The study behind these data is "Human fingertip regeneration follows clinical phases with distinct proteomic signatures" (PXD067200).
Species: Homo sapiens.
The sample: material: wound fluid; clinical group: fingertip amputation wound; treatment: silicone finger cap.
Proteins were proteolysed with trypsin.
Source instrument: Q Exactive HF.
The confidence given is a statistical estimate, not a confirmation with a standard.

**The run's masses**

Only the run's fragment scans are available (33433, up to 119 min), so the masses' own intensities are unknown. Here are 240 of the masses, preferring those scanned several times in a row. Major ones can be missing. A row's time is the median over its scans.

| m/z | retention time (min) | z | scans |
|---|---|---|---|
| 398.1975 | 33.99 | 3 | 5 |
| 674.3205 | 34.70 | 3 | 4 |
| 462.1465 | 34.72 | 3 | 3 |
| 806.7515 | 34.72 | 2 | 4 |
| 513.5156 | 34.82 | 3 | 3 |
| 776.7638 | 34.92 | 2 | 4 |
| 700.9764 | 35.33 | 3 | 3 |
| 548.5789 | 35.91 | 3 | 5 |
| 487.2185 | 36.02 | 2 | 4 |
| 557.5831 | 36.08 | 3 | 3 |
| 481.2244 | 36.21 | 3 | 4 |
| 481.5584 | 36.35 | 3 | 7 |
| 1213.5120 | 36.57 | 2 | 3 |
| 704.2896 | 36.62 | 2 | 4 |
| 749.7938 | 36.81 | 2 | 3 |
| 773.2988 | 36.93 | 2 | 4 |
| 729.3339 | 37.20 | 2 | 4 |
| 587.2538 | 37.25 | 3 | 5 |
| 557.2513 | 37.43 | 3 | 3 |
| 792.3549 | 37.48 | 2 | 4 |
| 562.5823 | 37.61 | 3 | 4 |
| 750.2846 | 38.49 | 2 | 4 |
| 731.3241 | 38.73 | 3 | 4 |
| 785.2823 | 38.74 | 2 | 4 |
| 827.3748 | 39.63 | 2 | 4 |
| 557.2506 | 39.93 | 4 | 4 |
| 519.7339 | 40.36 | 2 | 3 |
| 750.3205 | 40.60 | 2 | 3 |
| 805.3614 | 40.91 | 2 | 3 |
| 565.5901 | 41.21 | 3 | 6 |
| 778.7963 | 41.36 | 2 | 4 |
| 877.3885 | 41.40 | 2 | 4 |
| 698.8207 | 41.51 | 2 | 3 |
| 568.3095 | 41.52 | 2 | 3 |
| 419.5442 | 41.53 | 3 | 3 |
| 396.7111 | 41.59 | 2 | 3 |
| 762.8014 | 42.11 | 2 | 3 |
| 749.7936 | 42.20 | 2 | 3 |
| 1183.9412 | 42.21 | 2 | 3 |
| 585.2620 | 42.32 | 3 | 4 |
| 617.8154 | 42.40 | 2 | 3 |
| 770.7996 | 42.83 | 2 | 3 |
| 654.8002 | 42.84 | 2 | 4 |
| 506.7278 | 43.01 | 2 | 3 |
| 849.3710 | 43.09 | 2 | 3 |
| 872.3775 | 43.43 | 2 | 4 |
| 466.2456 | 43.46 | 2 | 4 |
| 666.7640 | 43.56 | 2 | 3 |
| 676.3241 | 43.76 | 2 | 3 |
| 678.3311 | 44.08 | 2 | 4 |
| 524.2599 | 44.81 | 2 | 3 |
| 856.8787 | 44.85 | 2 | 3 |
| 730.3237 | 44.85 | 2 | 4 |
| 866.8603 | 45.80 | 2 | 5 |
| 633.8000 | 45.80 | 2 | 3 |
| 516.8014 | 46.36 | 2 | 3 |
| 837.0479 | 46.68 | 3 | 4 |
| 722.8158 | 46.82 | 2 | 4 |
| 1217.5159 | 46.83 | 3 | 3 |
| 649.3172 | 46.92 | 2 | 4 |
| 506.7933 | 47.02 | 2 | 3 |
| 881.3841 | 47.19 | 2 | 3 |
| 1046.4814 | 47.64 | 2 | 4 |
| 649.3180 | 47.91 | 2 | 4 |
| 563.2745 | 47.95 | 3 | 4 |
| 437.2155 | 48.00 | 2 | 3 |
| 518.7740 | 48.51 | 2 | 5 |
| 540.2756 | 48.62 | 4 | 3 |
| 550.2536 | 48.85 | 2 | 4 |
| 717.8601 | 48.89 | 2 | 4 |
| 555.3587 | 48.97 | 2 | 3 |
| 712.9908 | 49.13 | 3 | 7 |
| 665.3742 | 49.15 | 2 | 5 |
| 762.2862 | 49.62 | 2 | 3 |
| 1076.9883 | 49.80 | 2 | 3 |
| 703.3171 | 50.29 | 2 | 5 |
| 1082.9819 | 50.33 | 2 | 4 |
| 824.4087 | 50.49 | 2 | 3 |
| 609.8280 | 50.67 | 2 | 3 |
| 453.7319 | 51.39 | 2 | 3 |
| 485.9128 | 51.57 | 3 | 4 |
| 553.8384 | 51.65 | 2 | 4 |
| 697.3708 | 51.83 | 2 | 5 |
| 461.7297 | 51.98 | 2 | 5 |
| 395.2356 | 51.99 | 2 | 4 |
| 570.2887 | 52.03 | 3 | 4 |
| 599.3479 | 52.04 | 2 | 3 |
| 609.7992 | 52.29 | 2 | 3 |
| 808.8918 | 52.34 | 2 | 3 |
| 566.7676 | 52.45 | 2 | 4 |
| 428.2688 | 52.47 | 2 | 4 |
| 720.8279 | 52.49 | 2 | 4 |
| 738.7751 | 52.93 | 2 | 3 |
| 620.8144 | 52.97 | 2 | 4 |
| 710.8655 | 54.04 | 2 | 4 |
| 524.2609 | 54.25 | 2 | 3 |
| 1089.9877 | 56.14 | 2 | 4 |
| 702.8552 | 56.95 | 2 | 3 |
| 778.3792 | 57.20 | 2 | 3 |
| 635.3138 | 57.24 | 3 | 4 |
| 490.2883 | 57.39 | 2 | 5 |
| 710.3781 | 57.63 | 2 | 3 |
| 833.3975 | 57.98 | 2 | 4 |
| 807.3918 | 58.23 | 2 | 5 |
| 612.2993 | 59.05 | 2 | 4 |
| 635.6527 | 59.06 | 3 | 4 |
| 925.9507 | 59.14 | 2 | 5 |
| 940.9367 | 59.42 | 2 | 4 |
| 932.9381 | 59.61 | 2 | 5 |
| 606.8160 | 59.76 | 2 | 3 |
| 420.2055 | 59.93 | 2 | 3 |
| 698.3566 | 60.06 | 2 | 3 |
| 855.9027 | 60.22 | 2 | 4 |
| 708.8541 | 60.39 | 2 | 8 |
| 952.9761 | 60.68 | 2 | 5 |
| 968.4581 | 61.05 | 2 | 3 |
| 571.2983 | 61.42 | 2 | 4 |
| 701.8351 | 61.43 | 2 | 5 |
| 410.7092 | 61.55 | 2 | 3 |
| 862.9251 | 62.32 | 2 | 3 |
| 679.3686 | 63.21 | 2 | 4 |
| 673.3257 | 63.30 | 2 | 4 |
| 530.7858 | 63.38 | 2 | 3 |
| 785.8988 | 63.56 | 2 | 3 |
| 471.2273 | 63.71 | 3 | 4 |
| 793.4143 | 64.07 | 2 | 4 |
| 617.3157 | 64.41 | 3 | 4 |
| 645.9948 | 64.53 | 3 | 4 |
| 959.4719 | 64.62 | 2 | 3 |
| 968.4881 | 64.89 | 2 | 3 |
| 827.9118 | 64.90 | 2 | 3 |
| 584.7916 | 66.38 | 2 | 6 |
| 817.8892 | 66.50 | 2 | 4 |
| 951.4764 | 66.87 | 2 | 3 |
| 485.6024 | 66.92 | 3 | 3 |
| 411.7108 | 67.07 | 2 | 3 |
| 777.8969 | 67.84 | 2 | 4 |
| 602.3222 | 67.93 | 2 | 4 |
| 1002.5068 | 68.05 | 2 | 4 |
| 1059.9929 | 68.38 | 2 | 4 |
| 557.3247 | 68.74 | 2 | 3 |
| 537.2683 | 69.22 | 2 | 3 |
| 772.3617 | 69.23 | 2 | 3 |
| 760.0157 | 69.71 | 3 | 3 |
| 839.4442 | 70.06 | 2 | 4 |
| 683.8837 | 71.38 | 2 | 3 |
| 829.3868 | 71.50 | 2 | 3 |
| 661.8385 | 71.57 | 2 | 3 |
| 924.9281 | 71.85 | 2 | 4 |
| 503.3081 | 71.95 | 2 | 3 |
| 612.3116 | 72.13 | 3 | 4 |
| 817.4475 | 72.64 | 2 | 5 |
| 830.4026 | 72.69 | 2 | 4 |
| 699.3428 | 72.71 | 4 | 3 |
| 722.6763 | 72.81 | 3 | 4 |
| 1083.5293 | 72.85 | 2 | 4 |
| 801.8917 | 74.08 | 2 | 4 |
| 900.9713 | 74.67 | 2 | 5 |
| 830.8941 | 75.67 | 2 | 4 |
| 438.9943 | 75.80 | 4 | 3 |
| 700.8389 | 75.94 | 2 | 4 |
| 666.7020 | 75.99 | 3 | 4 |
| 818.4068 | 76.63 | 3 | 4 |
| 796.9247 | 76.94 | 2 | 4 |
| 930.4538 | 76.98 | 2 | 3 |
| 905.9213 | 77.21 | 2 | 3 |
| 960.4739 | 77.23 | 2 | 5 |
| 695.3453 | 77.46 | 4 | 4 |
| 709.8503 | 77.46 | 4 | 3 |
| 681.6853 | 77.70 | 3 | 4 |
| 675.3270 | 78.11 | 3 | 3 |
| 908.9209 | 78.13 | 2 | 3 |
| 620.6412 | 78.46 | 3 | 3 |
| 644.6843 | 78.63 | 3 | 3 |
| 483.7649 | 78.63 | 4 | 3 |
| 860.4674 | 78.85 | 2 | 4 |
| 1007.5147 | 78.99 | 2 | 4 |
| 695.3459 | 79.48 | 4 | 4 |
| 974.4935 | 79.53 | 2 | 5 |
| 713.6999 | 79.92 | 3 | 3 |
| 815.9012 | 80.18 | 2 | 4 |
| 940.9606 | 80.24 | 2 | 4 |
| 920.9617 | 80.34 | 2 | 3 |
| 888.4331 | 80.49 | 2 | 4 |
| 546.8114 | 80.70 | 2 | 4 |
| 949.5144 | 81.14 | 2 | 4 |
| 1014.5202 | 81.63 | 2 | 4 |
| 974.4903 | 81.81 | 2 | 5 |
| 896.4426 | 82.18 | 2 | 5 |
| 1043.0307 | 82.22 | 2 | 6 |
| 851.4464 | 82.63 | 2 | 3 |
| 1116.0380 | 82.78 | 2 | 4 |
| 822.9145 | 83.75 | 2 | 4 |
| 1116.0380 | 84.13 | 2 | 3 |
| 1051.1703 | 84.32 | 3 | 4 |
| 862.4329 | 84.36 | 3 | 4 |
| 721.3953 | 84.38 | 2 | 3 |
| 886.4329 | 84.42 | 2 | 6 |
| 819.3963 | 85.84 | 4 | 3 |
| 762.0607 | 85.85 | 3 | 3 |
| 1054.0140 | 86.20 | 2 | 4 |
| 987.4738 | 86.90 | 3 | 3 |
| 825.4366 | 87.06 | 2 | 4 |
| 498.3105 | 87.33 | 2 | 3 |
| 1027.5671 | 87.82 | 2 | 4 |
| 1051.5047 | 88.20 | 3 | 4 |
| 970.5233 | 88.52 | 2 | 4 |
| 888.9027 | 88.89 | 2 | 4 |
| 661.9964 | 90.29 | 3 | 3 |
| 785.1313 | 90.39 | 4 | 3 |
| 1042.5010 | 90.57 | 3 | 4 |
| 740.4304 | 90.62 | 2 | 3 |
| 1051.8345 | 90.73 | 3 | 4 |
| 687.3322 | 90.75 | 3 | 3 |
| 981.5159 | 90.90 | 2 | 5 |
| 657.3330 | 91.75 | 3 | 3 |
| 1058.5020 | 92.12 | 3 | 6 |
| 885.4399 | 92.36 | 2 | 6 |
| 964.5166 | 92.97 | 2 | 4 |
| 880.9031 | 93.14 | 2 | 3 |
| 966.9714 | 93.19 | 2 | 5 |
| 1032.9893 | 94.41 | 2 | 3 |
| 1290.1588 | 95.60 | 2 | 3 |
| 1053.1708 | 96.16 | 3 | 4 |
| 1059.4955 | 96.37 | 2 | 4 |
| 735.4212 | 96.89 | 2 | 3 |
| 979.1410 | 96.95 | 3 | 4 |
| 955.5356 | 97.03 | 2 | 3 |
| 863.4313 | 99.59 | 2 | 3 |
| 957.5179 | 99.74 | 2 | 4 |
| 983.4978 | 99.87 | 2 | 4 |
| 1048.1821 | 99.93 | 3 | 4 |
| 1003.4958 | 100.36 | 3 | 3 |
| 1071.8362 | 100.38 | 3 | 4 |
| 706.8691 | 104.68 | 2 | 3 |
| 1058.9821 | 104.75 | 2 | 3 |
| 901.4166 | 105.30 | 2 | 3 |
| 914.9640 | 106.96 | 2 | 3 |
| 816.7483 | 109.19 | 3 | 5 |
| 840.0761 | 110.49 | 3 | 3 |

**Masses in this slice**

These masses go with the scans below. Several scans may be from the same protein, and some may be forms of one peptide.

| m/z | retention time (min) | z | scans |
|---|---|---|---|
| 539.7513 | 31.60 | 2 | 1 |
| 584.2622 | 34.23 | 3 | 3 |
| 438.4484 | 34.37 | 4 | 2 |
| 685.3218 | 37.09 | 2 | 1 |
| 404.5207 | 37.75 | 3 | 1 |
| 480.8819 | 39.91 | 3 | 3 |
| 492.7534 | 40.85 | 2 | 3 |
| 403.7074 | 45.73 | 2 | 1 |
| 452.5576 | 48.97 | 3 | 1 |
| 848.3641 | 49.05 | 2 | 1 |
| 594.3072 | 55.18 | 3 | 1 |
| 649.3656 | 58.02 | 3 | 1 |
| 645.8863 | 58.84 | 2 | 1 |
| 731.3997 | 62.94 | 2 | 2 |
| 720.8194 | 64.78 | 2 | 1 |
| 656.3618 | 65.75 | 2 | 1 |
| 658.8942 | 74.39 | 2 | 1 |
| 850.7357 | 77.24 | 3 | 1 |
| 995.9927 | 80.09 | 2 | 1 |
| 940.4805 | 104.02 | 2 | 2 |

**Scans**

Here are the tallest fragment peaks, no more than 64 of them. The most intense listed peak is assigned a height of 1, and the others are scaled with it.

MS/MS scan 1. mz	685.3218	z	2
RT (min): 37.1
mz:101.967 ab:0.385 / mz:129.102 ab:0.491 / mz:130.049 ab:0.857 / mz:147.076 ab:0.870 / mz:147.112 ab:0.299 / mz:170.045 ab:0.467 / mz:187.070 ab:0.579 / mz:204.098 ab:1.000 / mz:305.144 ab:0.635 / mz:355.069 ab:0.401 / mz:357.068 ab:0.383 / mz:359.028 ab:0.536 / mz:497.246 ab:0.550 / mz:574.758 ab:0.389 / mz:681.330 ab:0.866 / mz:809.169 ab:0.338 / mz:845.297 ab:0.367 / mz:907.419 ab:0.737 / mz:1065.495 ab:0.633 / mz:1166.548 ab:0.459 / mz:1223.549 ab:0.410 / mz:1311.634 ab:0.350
Assignment: RPGGEPSPEGTTGQ
P(correct): 90%
From: Fibronectin (FN1, P02751)
Matched peaks: 130.05 is y1-NH3, 147.08 is y1, 187.07 is y2-NH3, 204.10 is y2, 305.14 is y3, 497.25 is b5, 681.33 is b7, 907.42 is b9, 1065.50 is b11, 1166.55 is b12, 1223.55 is b13

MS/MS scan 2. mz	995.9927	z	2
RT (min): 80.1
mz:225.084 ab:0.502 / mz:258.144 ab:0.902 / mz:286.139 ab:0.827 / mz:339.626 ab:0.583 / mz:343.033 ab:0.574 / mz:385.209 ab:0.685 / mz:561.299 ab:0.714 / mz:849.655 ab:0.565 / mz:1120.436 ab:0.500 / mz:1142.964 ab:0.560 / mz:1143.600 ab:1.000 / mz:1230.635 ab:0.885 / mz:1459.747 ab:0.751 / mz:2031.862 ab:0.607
Assignment: GDIVM[Oxidation]TQSPDSLAVSLGER
P(correct): 90%
From: Immunoglobulin kappa variable 4-1 (IGKV4-1, P06312)
Matched peaks: 258.14 is a3, 286.14 is b3, 385.21 is b4, 561.30 is y5, 1143.60 is y11, 1230.64 is y12, 1459.75 is y14

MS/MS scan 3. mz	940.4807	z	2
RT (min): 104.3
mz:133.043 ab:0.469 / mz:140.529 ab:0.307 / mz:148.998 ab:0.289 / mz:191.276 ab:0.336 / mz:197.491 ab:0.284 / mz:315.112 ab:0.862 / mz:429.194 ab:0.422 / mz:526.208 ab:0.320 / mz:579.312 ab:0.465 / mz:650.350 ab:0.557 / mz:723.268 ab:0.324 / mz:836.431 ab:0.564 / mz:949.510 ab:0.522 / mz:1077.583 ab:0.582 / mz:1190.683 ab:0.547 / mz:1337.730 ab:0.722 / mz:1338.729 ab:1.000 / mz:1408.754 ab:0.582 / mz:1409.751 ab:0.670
Assignment: GPC[Carbamidomethyl]RAFIQ[Deamidated]LWAFDAVK
P(correct): 80%
Other contenders: GPC[Carbamidomethyl]RAFIQLWAFDAVK picked at isotope +1, probability 5%
From: Protein AMBP (AMBP, P02760)
Matched peaks (best match): 133.04 is immonium C(cam), 315.11 is b3, 579.31 is y5, 650.35 is y6, 836.43 is y7, 949.51 is y8, 1338.73 is y11, 1409.75 is y12

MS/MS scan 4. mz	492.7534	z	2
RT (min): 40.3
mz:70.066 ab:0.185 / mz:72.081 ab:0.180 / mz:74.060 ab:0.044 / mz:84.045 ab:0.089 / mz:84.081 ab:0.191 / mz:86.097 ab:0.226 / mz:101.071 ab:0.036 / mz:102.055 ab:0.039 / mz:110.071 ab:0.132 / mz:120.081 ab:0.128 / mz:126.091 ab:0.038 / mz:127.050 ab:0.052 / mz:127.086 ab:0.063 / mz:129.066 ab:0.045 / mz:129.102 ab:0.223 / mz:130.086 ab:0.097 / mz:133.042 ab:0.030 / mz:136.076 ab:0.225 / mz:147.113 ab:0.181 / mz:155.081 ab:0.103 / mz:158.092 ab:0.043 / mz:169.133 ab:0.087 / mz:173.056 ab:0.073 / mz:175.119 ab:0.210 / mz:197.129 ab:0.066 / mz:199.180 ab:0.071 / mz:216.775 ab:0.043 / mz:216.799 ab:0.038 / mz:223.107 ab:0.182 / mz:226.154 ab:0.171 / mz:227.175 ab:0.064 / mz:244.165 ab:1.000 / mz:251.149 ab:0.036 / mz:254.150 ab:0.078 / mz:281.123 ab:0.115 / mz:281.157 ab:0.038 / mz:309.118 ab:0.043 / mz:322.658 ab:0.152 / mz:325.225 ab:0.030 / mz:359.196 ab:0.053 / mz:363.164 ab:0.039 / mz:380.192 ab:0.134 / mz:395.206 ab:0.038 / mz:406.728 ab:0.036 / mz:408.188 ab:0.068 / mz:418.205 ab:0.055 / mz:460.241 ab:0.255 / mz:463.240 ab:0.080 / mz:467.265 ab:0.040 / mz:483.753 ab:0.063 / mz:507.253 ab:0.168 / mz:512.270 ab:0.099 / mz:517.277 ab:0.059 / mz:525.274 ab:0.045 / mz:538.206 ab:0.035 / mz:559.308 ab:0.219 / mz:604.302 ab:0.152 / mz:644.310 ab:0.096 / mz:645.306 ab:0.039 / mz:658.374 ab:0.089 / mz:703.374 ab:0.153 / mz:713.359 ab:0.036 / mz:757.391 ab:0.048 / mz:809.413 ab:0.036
Assignment: GDGPVVTDPK
P(correct): 99%
From: Rho GDP-dissociation inhibitor 2 (ARHGDIB, P52566)
Matched peaks: 70.07 is immonium P, 72.08 is immonium V, 74.06 is immonium T, 84.08 is immonium K-NH3, 129.10 is y1-H2O, 130.09 is y1-NH3, 147.11 is y1, 173.06 is b2, 226.15 is y2-H2O, 244.17 is y2, 254.15 is int. GPV, 309.12 is b4-H2O, 359.20 is y3, 406.73 is y8^2+, 408.19 is b5-H2O, 460.24 is y4, 507.25 is b6-H2O, 512.27 is int. PVVTD, 559.31 is y5, 658.37 is y6

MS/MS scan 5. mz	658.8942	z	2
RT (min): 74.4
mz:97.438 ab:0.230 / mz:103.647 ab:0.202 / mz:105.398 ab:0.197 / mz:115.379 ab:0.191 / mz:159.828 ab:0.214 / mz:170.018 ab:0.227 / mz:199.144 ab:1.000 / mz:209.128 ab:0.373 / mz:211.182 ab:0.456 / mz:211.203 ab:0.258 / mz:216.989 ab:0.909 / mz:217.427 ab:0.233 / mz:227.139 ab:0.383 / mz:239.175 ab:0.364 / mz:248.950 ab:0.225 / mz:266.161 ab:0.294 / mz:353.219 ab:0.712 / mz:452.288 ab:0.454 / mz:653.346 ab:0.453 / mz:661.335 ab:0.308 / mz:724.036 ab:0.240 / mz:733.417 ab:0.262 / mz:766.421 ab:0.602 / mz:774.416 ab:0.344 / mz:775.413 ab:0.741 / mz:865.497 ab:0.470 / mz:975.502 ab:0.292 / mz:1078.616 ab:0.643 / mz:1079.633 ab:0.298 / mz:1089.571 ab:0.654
Assignment: [Delta:H(2)C(2)]-LVNVVLGAHNVR
P(correct): 35%
Other contenders: none of these, probability 65%
From: Myeloblastin (PRTN3, P24158), if the peptide is right
Matched peaks: 211.18 is a2, 239.18 is b2, 353.22 is b3, 452.29 is b4, 653.35 is y6, 766.42 is y7, 865.50 is y8, 1078.62 is y10

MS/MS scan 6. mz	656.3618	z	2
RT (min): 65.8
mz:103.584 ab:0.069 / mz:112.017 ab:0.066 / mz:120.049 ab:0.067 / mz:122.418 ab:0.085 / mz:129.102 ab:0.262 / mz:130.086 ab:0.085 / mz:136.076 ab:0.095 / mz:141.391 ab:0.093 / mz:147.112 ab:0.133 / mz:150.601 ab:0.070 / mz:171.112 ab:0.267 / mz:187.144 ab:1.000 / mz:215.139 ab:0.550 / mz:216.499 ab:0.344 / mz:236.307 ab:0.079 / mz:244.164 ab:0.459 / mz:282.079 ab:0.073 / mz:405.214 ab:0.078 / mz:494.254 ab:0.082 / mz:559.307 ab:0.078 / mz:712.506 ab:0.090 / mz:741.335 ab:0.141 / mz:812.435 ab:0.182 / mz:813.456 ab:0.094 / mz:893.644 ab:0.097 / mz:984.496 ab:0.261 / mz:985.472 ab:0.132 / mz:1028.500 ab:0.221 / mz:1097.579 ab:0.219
Against scan 4, this peptide measures about 327.22 Da heavier. Recurring here: scan 4's y1, y2 and y5.
Assignment: TLLGDGPVVTDPK
P(correct): 99%
From: Rho GDP-dissociation inhibitor 2 (ARHGDIB, P52566)
Matched peaks: 129.10 is y1-H2O, 130.09 is y1-NH3, 147.11 is y1, 171.11 is int. LG, 187.14 is a2, 215.14 is b2, 244.16 is y2, 559.31 is y5, 984.50 is y10, 1097.58 is y11

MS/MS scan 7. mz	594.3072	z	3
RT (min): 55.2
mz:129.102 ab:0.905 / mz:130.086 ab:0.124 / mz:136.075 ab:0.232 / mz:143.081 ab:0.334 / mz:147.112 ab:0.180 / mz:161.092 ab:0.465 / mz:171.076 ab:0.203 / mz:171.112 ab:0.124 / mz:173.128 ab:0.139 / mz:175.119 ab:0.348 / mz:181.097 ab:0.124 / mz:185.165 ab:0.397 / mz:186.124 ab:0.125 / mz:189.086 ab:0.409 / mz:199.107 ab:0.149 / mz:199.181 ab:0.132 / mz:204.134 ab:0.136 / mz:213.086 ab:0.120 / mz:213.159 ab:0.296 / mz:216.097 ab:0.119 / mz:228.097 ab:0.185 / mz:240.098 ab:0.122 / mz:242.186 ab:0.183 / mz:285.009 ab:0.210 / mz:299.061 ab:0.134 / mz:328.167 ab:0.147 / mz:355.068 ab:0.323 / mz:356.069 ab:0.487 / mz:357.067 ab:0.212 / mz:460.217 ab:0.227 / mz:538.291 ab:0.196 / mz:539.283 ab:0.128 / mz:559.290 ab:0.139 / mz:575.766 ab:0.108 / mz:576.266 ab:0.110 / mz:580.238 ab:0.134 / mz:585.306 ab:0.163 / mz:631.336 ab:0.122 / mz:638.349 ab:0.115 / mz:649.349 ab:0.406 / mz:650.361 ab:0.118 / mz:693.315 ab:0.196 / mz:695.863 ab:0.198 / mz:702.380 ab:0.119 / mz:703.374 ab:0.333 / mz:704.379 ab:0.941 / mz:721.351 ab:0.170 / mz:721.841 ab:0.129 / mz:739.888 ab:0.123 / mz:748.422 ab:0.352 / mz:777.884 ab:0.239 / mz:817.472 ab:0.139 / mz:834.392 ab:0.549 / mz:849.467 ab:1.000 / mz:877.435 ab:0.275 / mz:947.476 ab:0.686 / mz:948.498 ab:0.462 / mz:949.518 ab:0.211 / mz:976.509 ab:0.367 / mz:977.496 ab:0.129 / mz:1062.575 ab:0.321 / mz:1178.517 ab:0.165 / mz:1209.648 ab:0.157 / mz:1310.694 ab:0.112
Assignment: STGGAPTFNVTVTK[Carbamidomethyl]TDK
P(correct): 60%
Other contenders: STGGAPTFNVTVTKTD[Carbamidomethyl]K, probability 15%; none of these, probability 25%
From: Profilin-1 (PFN1, P07737), if the peptide is right
Matched peaks (best match): 129.10 is y1-H2O, 130.09 is y1-NH3, 147.11 is y1, 161.09 is a2, 171.08 is b2-H2O, 189.09 is b2, 216.10 is int. TGG, 228.10 is b3-H2O, 460.22 is int. PTFN, 559.29 is int. PTFNV, 631.34 is y5-H2O, 649.35 is y5, 695.86 is y12-NH3^2+, 704.38 is y12^2+, 739.89 is y13^2+, 748.42 is y6, 849.47 is y7, 1062.58 is y9, 1209.65 is y10, 1310.69 is y11

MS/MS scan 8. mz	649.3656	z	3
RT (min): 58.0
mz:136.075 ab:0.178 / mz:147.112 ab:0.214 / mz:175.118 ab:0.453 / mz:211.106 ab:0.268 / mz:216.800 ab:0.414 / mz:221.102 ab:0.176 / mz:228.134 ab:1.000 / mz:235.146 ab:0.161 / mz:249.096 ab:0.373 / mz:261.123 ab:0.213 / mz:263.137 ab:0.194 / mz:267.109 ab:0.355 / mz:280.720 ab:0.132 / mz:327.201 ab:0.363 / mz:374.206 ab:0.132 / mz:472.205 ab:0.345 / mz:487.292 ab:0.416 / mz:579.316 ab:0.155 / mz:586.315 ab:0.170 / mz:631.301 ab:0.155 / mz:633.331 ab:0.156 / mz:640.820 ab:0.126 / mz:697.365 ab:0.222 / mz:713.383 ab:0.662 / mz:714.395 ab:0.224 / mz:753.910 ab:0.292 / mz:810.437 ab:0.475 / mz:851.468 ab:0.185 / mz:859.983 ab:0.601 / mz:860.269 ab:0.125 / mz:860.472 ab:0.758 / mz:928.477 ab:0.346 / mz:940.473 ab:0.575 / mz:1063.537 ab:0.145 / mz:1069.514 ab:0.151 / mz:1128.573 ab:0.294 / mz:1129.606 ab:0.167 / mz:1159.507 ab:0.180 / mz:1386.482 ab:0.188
Assignment: VQVLLGAHSLSQPEPSKR
P(correct): 99%
From: Complement factor D (CFD, P00746)
Matched peaks: 175.12 is y1, 211.11 is b2-NH3, 228.13 is b2, 235.15 is y4-H2O^2+, 327.20 is b3, 487.29 is y4, 633.33 is y11^2+, 697.37 is y13^2+, 713.38 is y6, 753.91 is y14^2+, 810.44 is y15^2+, 851.47 is y16-NH3^2+, 859.98 is y16^2+, 928.48 is y8

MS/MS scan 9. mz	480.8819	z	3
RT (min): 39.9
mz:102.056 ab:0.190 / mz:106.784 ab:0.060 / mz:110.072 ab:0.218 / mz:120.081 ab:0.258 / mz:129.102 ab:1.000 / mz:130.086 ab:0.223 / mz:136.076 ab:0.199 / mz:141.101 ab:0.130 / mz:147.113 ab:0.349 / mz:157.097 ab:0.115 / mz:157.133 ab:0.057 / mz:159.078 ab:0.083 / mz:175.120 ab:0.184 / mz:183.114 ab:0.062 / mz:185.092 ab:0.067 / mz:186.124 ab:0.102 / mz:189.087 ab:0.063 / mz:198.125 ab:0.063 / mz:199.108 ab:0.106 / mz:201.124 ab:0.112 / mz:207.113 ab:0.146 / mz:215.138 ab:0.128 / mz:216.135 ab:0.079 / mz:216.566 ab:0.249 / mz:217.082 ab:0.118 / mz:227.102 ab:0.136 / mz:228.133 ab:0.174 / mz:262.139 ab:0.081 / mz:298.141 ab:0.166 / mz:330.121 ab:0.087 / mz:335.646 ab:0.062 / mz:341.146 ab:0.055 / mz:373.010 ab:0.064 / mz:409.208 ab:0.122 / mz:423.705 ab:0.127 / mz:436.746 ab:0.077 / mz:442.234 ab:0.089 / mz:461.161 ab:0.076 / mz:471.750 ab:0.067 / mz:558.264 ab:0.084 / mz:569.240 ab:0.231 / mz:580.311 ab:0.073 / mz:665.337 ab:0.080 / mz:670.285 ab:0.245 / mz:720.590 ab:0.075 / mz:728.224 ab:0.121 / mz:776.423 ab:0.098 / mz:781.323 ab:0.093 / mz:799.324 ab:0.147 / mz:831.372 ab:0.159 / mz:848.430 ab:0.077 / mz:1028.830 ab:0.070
Assignment: SKPEAEETC[Carbamidomethyl]FDK
P(correct): 99%
From: Fibronectin (FN1, P02751)
Matched peaks: 102.06 is immonium E, 120.08 is immonium F, 129.10 is y1-H2O, 130.09 is y1-NH3, 147.11 is y1, 157.10 is b3^2+, 198.13 is b2-H2O, 199.11 is b2-NH3, 216.14 is b2, 262.14 is y2, 298.14 is int. PEA, 335.65 is y5^2+, 409.21 is y3, 442.23 is b4, 569.24 is y4, 670.29 is y5, 781.32 is y6-H2O, 799.32 is y6

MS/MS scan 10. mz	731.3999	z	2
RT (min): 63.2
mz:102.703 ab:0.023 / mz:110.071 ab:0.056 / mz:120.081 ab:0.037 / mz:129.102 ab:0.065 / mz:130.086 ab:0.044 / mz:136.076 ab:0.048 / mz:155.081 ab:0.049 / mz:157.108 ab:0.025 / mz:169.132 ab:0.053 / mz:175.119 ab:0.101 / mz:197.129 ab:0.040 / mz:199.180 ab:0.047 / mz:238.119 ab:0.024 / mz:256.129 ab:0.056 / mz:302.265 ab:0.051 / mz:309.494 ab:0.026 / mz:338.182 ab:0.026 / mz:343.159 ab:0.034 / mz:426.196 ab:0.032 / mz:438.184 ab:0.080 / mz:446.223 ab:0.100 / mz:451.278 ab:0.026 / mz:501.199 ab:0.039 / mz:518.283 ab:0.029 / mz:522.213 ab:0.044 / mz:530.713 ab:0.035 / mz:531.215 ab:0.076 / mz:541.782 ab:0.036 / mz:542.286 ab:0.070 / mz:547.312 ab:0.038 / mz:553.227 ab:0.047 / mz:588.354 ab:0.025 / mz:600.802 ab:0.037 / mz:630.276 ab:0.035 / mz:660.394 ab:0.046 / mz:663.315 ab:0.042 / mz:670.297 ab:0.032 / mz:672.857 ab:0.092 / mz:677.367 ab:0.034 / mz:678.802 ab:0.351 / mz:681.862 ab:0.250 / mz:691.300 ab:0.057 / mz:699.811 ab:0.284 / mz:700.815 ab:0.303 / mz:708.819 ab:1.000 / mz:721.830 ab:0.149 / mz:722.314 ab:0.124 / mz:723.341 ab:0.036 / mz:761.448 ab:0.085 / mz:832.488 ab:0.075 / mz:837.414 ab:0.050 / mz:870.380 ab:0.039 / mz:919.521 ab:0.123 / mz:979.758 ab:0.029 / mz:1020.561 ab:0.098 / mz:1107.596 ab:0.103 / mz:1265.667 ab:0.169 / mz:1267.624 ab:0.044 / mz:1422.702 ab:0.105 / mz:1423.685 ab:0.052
Assignment: VPGTSTSATLTGLTR
P(correct): 99%
From: Fibronectin (FN1, P02751)
Matched peaks: 157.11 is y1-H2O, 169.13 is a2, 175.12 is y1, 197.13 is b2, 238.12 is int. PGT-H2O, 256.13 is int. PGT, 343.16 is int. PGTS, 547.31 is y5, 660.39 is y6, 672.86 is y14-H2O^2+, 681.86 is y14^2+, 761.45 is y7, 832.49 is y8, 919.52 is y9, 1020.56 is y10, 1107.60 is y11, 1265.67 is y13

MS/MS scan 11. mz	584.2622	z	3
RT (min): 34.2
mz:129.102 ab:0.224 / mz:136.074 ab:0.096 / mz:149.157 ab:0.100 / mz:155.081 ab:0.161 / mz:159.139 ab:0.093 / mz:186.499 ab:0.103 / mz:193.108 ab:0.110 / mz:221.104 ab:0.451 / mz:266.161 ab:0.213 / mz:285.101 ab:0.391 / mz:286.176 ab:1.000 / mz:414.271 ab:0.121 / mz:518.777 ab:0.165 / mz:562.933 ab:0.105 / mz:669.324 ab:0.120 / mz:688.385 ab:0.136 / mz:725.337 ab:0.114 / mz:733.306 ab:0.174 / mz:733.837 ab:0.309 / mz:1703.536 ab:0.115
Assignment: M[Oxidation]HEGDEGPGHHHKPGL
P(correct): 70%
Other contenders: MH[Oxidation]EGDEGPGHHHKPGL, probability 15%
From: Protein S100-A9 (S100A9, P06702)
Matched peaks (best match): 155.08 is int. GP, 221.10 is b2-CH4SO, 266.16 is int. HK, 285.10 is b2, 286.18 is y3, 414.27 is y4, 518.78 is y10^2+, 562.93 is prec-CH4SO^3+, 669.32 is y13^2+, 688.39 is y6, 725.34 is y14-NH3^2+, 733.31 is b13^2+, 733.84 is y14^2+

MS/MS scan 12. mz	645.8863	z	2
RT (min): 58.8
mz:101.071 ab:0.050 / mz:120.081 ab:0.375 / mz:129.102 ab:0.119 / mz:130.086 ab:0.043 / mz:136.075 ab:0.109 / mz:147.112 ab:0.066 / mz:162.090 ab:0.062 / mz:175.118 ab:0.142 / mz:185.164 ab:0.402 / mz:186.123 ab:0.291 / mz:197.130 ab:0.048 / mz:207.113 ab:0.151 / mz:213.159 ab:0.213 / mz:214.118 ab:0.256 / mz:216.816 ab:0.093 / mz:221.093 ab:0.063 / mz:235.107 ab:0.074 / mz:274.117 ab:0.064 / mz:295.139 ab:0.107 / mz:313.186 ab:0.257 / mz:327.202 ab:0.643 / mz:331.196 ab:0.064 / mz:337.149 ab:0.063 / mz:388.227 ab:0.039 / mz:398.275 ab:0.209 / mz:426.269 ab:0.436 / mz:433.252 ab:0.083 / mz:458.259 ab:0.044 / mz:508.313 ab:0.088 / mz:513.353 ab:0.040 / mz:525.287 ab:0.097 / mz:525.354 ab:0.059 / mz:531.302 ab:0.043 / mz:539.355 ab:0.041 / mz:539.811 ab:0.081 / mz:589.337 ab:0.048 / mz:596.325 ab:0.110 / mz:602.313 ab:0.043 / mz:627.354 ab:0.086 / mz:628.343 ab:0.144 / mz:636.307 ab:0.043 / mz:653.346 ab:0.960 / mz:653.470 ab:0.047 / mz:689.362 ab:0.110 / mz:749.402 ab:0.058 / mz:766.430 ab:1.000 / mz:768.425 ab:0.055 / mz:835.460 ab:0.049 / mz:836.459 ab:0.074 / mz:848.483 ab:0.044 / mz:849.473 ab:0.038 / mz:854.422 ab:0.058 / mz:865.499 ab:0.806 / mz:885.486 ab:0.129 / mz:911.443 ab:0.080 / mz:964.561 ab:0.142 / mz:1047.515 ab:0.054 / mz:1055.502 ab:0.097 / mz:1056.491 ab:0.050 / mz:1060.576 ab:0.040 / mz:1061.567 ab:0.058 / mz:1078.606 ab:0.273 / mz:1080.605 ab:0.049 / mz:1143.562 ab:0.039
Assignment: LVNVVLGAHNVR
P(correct): 99%
From: Myeloblastin (PRTN3, P24158)
Matched peaks: 175.12 is y1, 185.16 is a2, 186.12 is int. VN-CO, 213.16 is b2, 214.12 is int. VN, 313.19 is int. VNV, 327.20 is b3, 388.23 is y3, 398.28 is a4, 426.27 is b4, 433.25 is y8^2+, 508.31 is b5-NH3, 525.29 is y4, 539.81 is y10^2+, 589.34 is y11^2+, 596.33 is y5, 653.35 is y6, 749.40 is y7-NH3, 766.43 is y7, 865.50 is y8, 964.56 is y9, 1078.61 is y10

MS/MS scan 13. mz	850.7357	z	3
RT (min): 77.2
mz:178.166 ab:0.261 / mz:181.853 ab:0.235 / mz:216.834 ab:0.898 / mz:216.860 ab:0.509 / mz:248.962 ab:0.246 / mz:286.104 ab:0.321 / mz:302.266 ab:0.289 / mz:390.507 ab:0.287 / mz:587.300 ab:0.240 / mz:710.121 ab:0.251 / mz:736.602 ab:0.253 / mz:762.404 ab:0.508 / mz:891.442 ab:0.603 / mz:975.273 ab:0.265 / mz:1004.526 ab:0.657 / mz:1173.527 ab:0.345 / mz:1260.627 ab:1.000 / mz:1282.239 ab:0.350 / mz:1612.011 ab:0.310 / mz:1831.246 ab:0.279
Assignment: DSC[Carbamidomethyl]KGDSGGPLVC[Carbamidomethyl]GGVLEGVVTSGSR
P(correct): 60%
Other contenders: none of these, probability 40%
From: Complement factor D (CFD, P00746), if the peptide is right
Matched peaks: 762.40 is y8, 891.44 is y9, 1004.53 is y10, 1173.53 is b12

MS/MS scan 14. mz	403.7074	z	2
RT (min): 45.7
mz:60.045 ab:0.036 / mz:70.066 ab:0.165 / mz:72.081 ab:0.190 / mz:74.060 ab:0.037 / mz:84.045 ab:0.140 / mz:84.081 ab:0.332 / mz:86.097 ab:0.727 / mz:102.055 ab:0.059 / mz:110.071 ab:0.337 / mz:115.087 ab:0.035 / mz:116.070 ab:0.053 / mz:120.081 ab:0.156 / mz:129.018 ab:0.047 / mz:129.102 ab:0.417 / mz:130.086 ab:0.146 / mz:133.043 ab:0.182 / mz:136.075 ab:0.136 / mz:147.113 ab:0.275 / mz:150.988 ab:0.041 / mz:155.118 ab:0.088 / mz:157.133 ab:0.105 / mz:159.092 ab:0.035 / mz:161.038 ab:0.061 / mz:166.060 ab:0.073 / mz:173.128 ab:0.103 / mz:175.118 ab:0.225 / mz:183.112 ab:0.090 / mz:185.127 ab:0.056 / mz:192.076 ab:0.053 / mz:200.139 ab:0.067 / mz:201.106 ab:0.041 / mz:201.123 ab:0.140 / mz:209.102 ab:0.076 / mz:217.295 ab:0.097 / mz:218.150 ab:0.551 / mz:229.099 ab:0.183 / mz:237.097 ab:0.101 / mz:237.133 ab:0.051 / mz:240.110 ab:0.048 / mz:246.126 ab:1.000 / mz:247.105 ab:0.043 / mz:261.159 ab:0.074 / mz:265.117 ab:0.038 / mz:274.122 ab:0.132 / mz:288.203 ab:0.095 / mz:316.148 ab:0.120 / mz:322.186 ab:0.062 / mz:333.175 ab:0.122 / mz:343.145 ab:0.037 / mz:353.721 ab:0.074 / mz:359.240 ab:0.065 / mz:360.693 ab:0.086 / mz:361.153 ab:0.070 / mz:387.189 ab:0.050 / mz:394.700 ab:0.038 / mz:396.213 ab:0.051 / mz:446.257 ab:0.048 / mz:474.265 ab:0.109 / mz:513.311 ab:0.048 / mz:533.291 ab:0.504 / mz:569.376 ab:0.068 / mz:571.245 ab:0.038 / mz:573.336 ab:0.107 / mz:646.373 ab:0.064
Assignment: C[Carbamidomethyl]LSLDAK
P(correct): 99%
From: Oxidized low-density lipoprotein receptor 1 (OLR1, P78380)
Matched peaks: 60.05 is immonium S, 84.08 is immonium K-NH3, 86.10 is immonium L/I, 129.10 is y1-H2O, 130.09 is y1-NH3, 133.04 is a1, 147.11 is y1, 200.14 is y2-H2O, 201.12 is y2-NH3, 218.15 is y2, 246.13 is a2, 274.12 is b2, 316.15 is y3-NH3, 333.18 is y3, 343.15 is b3-H2O, 361.15 is b3, 387.19 is int. SLDA, 394.70 is prec-H2O^2+, 446.26 is y4, 533.29 is y5, 571.25 is b5-H2O, 646.37 is y6

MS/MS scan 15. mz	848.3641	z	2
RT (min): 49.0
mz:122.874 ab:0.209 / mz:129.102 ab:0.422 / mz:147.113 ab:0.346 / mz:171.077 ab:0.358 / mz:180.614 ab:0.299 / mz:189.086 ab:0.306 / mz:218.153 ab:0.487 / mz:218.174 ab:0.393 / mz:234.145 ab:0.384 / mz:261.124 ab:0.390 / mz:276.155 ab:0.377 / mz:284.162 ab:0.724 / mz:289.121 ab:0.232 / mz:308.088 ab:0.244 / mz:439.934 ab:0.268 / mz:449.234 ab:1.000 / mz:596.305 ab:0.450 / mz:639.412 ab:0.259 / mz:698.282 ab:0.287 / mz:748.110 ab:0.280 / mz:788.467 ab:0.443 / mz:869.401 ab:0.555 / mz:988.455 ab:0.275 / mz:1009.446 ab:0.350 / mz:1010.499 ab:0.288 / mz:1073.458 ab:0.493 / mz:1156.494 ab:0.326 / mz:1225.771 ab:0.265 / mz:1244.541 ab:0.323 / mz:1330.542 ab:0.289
Assignment: STLSSM[Oxidation]GM[Oxidation]SDAFSQSK
P(correct): 90%
From: Serpin B10 (SERPINB10, P48595)
Matched peaks: 129.10 is y1-H2O, 147.11 is y1, 171.08 is b2-H2O, 189.09 is b2, 234.15 is y2, 284.16 is b3-H2O, 449.23 is y4, 596.31 is y5, 869.40 is y8, 1073.46 is y10, 1156.49 is y11-CH4SO

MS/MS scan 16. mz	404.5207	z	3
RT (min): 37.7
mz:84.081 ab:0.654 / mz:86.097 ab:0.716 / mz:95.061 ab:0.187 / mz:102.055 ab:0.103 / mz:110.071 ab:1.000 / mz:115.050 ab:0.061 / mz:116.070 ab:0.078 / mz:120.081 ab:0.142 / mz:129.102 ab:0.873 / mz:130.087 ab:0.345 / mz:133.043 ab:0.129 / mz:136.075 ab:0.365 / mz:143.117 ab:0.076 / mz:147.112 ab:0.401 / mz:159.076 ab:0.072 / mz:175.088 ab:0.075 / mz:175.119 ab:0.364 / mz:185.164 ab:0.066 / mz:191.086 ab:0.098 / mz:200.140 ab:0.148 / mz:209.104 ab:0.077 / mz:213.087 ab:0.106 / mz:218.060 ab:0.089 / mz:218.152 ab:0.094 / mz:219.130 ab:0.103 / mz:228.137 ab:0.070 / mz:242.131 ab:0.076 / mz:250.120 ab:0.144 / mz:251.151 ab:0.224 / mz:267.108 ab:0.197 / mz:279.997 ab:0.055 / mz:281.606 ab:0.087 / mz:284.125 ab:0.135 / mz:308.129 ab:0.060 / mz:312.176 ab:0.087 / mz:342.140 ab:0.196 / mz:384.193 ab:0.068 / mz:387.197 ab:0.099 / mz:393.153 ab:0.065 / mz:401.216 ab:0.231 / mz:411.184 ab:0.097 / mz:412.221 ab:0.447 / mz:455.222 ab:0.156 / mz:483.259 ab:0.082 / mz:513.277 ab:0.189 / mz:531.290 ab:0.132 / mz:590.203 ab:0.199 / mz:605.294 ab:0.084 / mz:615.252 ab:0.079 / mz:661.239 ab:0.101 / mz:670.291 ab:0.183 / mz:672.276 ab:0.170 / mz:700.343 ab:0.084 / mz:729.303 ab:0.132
Assignment: KAPDAGGC[Carbamidomethyl]LHAD
P(correct): 99%
From: Fibrinogen beta chain (FGB, P02675)
Matched peaks: 84.08 is immonium K-NH3, 86.10 is immonium L/I, 110.07 is immonium H, 133.04 is immonium C(cam), 200.14 is b2, 242.13 is b5^2+, 284.13 is int. APD, 308.13 is y5^2+, 342.14 is y3, 412.22 is b4, 455.22 is y4, 483.26 is b5, 615.25 is y5, 672.28 is y6, 729.30 is y7

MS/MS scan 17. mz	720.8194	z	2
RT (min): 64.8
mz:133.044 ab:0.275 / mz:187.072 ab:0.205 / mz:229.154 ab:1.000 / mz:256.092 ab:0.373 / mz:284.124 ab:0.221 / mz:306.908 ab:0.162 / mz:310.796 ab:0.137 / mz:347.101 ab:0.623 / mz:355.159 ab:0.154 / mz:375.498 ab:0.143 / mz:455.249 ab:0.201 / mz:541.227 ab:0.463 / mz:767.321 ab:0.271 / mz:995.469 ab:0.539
Assignment: GEC[Carbamidomethyl]VPGEQEPEPI
P(correct): 90%
From: Protein AMBP (AMBP, P02760)
Matched peaks: 133.04 is immonium C(cam), 187.07 is b2, 229.15 is y2, 284.12 is int. PGE, 347.10 is b3, 355.16 is int. QEP, 455.25 is y4, 541.23 is int. PGEQE, 995.47 is y9

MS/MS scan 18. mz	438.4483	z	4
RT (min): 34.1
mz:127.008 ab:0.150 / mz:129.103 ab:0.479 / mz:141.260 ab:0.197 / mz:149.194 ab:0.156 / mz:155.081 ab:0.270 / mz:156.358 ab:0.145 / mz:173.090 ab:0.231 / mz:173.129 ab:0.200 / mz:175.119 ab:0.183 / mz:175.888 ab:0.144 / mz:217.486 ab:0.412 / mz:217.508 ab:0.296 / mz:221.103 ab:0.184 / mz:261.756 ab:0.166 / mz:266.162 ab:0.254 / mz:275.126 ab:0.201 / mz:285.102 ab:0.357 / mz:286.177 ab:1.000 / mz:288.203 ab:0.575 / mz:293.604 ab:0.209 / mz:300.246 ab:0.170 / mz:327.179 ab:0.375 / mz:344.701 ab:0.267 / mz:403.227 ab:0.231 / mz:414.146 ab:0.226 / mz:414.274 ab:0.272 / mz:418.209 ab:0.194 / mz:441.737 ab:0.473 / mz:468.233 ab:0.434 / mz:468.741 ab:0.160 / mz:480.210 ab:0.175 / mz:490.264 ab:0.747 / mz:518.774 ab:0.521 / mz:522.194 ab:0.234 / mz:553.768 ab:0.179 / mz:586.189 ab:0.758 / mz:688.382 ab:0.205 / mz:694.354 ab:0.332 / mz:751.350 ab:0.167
Assignment: M[Oxidation]HEGDEGPGHHHKPGL
P(correct): 90%
Other contenders: MH[Oxidation]EGDEGPGHHHKPGL, probability 10%
From: Protein S100-A9 (S100A9, P06702)
Matched peaks (best match): 155.08 is int. GP, 221.10 is b2-CH4SO, 266.16 is int. HK, 275.13 is int. HH, 285.10 is b2, 286.18 is y3, 293.60 is b5^2+, 327.18 is y9^3+, 344.70 is y6^2+, 414.15 is b3, 414.27 is y4, 441.74 is y8^2+, 490.26 is y9^2+, 518.77 is y10^2+, 522.19 is b5-CH4SO, 586.19 is b5, 688.38 is y6, 694.35 is int. PGHHHK

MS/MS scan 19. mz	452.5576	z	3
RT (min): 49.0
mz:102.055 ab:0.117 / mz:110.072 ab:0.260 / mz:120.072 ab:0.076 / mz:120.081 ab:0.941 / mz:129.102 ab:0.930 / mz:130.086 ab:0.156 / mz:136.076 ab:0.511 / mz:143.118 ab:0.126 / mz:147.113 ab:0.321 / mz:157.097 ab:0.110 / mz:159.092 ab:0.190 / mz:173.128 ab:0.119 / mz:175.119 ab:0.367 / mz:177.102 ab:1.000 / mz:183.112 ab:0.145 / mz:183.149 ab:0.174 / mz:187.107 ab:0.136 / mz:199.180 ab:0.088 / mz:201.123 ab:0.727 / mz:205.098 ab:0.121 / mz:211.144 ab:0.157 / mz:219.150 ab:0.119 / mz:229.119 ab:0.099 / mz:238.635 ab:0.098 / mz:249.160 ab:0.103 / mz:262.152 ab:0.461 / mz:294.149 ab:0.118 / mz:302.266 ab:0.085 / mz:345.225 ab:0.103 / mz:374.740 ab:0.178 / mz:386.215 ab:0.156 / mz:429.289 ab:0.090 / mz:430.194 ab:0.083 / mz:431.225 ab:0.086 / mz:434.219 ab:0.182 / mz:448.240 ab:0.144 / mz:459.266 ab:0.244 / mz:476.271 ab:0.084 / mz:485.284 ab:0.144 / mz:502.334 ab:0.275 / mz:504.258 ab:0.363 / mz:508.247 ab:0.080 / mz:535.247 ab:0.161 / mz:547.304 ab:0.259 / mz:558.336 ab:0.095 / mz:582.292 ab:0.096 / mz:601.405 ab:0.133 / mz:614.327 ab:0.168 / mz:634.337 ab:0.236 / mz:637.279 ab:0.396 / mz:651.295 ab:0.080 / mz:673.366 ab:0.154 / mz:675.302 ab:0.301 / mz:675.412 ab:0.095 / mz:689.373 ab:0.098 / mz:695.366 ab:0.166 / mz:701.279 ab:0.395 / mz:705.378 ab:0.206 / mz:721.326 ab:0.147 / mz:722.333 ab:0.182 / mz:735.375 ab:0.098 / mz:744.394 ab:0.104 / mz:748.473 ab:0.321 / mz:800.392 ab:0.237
Assignment: SRPYM[Oxidation]ASLQMR
P(correct): 99%
From: Myeloblastin (PRTN3, P24158)
Matched peaks: 136.08 is immonium Y, 175.12 is y1, 431.23 is prec-CH4SO^3+, 434.22 is y3, 504.26 is b4, 547.30 is y4, 634.34 is y5, 651.30 is b5, 705.38 is y6, 722.33 is b6

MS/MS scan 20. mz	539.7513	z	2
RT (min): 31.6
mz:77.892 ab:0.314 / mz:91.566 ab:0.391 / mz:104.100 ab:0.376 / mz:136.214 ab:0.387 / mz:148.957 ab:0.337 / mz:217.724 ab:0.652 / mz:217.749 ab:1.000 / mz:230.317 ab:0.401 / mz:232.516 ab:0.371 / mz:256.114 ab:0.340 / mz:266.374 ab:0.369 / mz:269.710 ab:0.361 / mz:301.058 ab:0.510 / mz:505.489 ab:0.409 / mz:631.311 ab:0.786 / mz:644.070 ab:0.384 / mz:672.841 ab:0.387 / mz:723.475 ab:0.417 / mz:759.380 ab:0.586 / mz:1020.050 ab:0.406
Assignment: ATM[Oxidation]QNLNDR
P(correct): 90%
From: Keratin, type I cytoskeletal 17 (KRT17, Q04695) (or a close relative)
Matched peaks: 631.31 is y5, 759.38 is y6

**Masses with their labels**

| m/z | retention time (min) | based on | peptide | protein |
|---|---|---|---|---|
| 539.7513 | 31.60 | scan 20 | ATM[Oxidation]QNLNDR | KRT17 (or a close relative) |
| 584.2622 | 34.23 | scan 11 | M[Oxidation]HEGDEGPGHHHKPGL (site uncertain) | S100A9 |
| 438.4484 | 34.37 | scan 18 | M[Oxidation]HEGDEGPGHHHKPGL (site uncertain) | S100A9 |
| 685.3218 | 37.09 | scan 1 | RPGGEPSPEGTTGQ | FN1 |
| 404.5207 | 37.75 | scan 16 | KAPDAGGC[Carbamidomethyl]LHAD | FGB |
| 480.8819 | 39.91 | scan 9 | SKPEAEETC[Carbamidomethyl]FDK | FN1 |
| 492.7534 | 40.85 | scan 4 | GDGPVVTDPK | ARHGDIB |
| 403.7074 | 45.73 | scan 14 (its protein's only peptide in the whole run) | C[Carbamidomethyl]LSLDAK | OLR1 (rests on one peptide) |
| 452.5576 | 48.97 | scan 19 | SRPYM[Oxidation]ASLQMR | PRTN3 |
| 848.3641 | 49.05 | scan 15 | STLSSM[Oxidation]GM[Oxidation]SDAFSQSK | SERPINB10 |
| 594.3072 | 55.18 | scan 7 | STGGAPTFNVTVTK[Carbamidomethyl]TDK (uncertain) | PFN1, if the peptide is right |
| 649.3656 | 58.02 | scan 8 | VQVLLGAHSLSQPEPSKR | CFD |
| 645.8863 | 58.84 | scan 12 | LVNVVLGAHNVR | PRTN3 |
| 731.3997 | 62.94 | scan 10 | VPGTSTSATLTGLTR | FN1 |
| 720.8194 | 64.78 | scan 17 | GEC[Carbamidomethyl]VPGEQEPEPI | AMBP |
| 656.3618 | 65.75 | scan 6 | TLLGDGPVVTDPK | ARHGDIB |
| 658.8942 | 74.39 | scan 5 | [Delta:H(2)C(2)]-LVNVVLGAHNVR (only a guess) | PRTN3, if the peptide is right |
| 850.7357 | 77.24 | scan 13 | DSC[Carbamidomethyl]KGDSGGPLVC[Carbamidomethyl]GGVLEGVVTSGSR (uncertain) | CFD, if the peptide is right |
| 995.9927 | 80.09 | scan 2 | GDIVM[Oxidation]TQSPDSLAVSLGER | IGKV4-1 |
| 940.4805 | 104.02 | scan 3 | GPC[Carbamidomethyl]RAFIQ[Deamidated]LWAFDAVK (uncertain) | AMBP |

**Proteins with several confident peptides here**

- Scans 1, 9 and 10: 3 peptides of Fibronectin (FN1, P02751). These scans cover residues 89-100, 2241-2255 and 2426-2439 of its 2477 residues.
- Scans 3 and 17: 2 peptides of Protein AMBP (AMBP, P02760). These scans cover residues 186-198 and 294-309 of its 352 residues.
- Scans 4 and 6: 2 peptides of Rho GDP-dissociation inhibitor 2 (ARHGDIB, P52566). These scans cover residues 51-63 of its 201 residues.
- Scans 12 and 19: 2 peptides of Myeloblastin (PRTN3, P24158). These scans cover residues 38-48 and 80-91 of its 256 residues. Scan 5 may belong here too.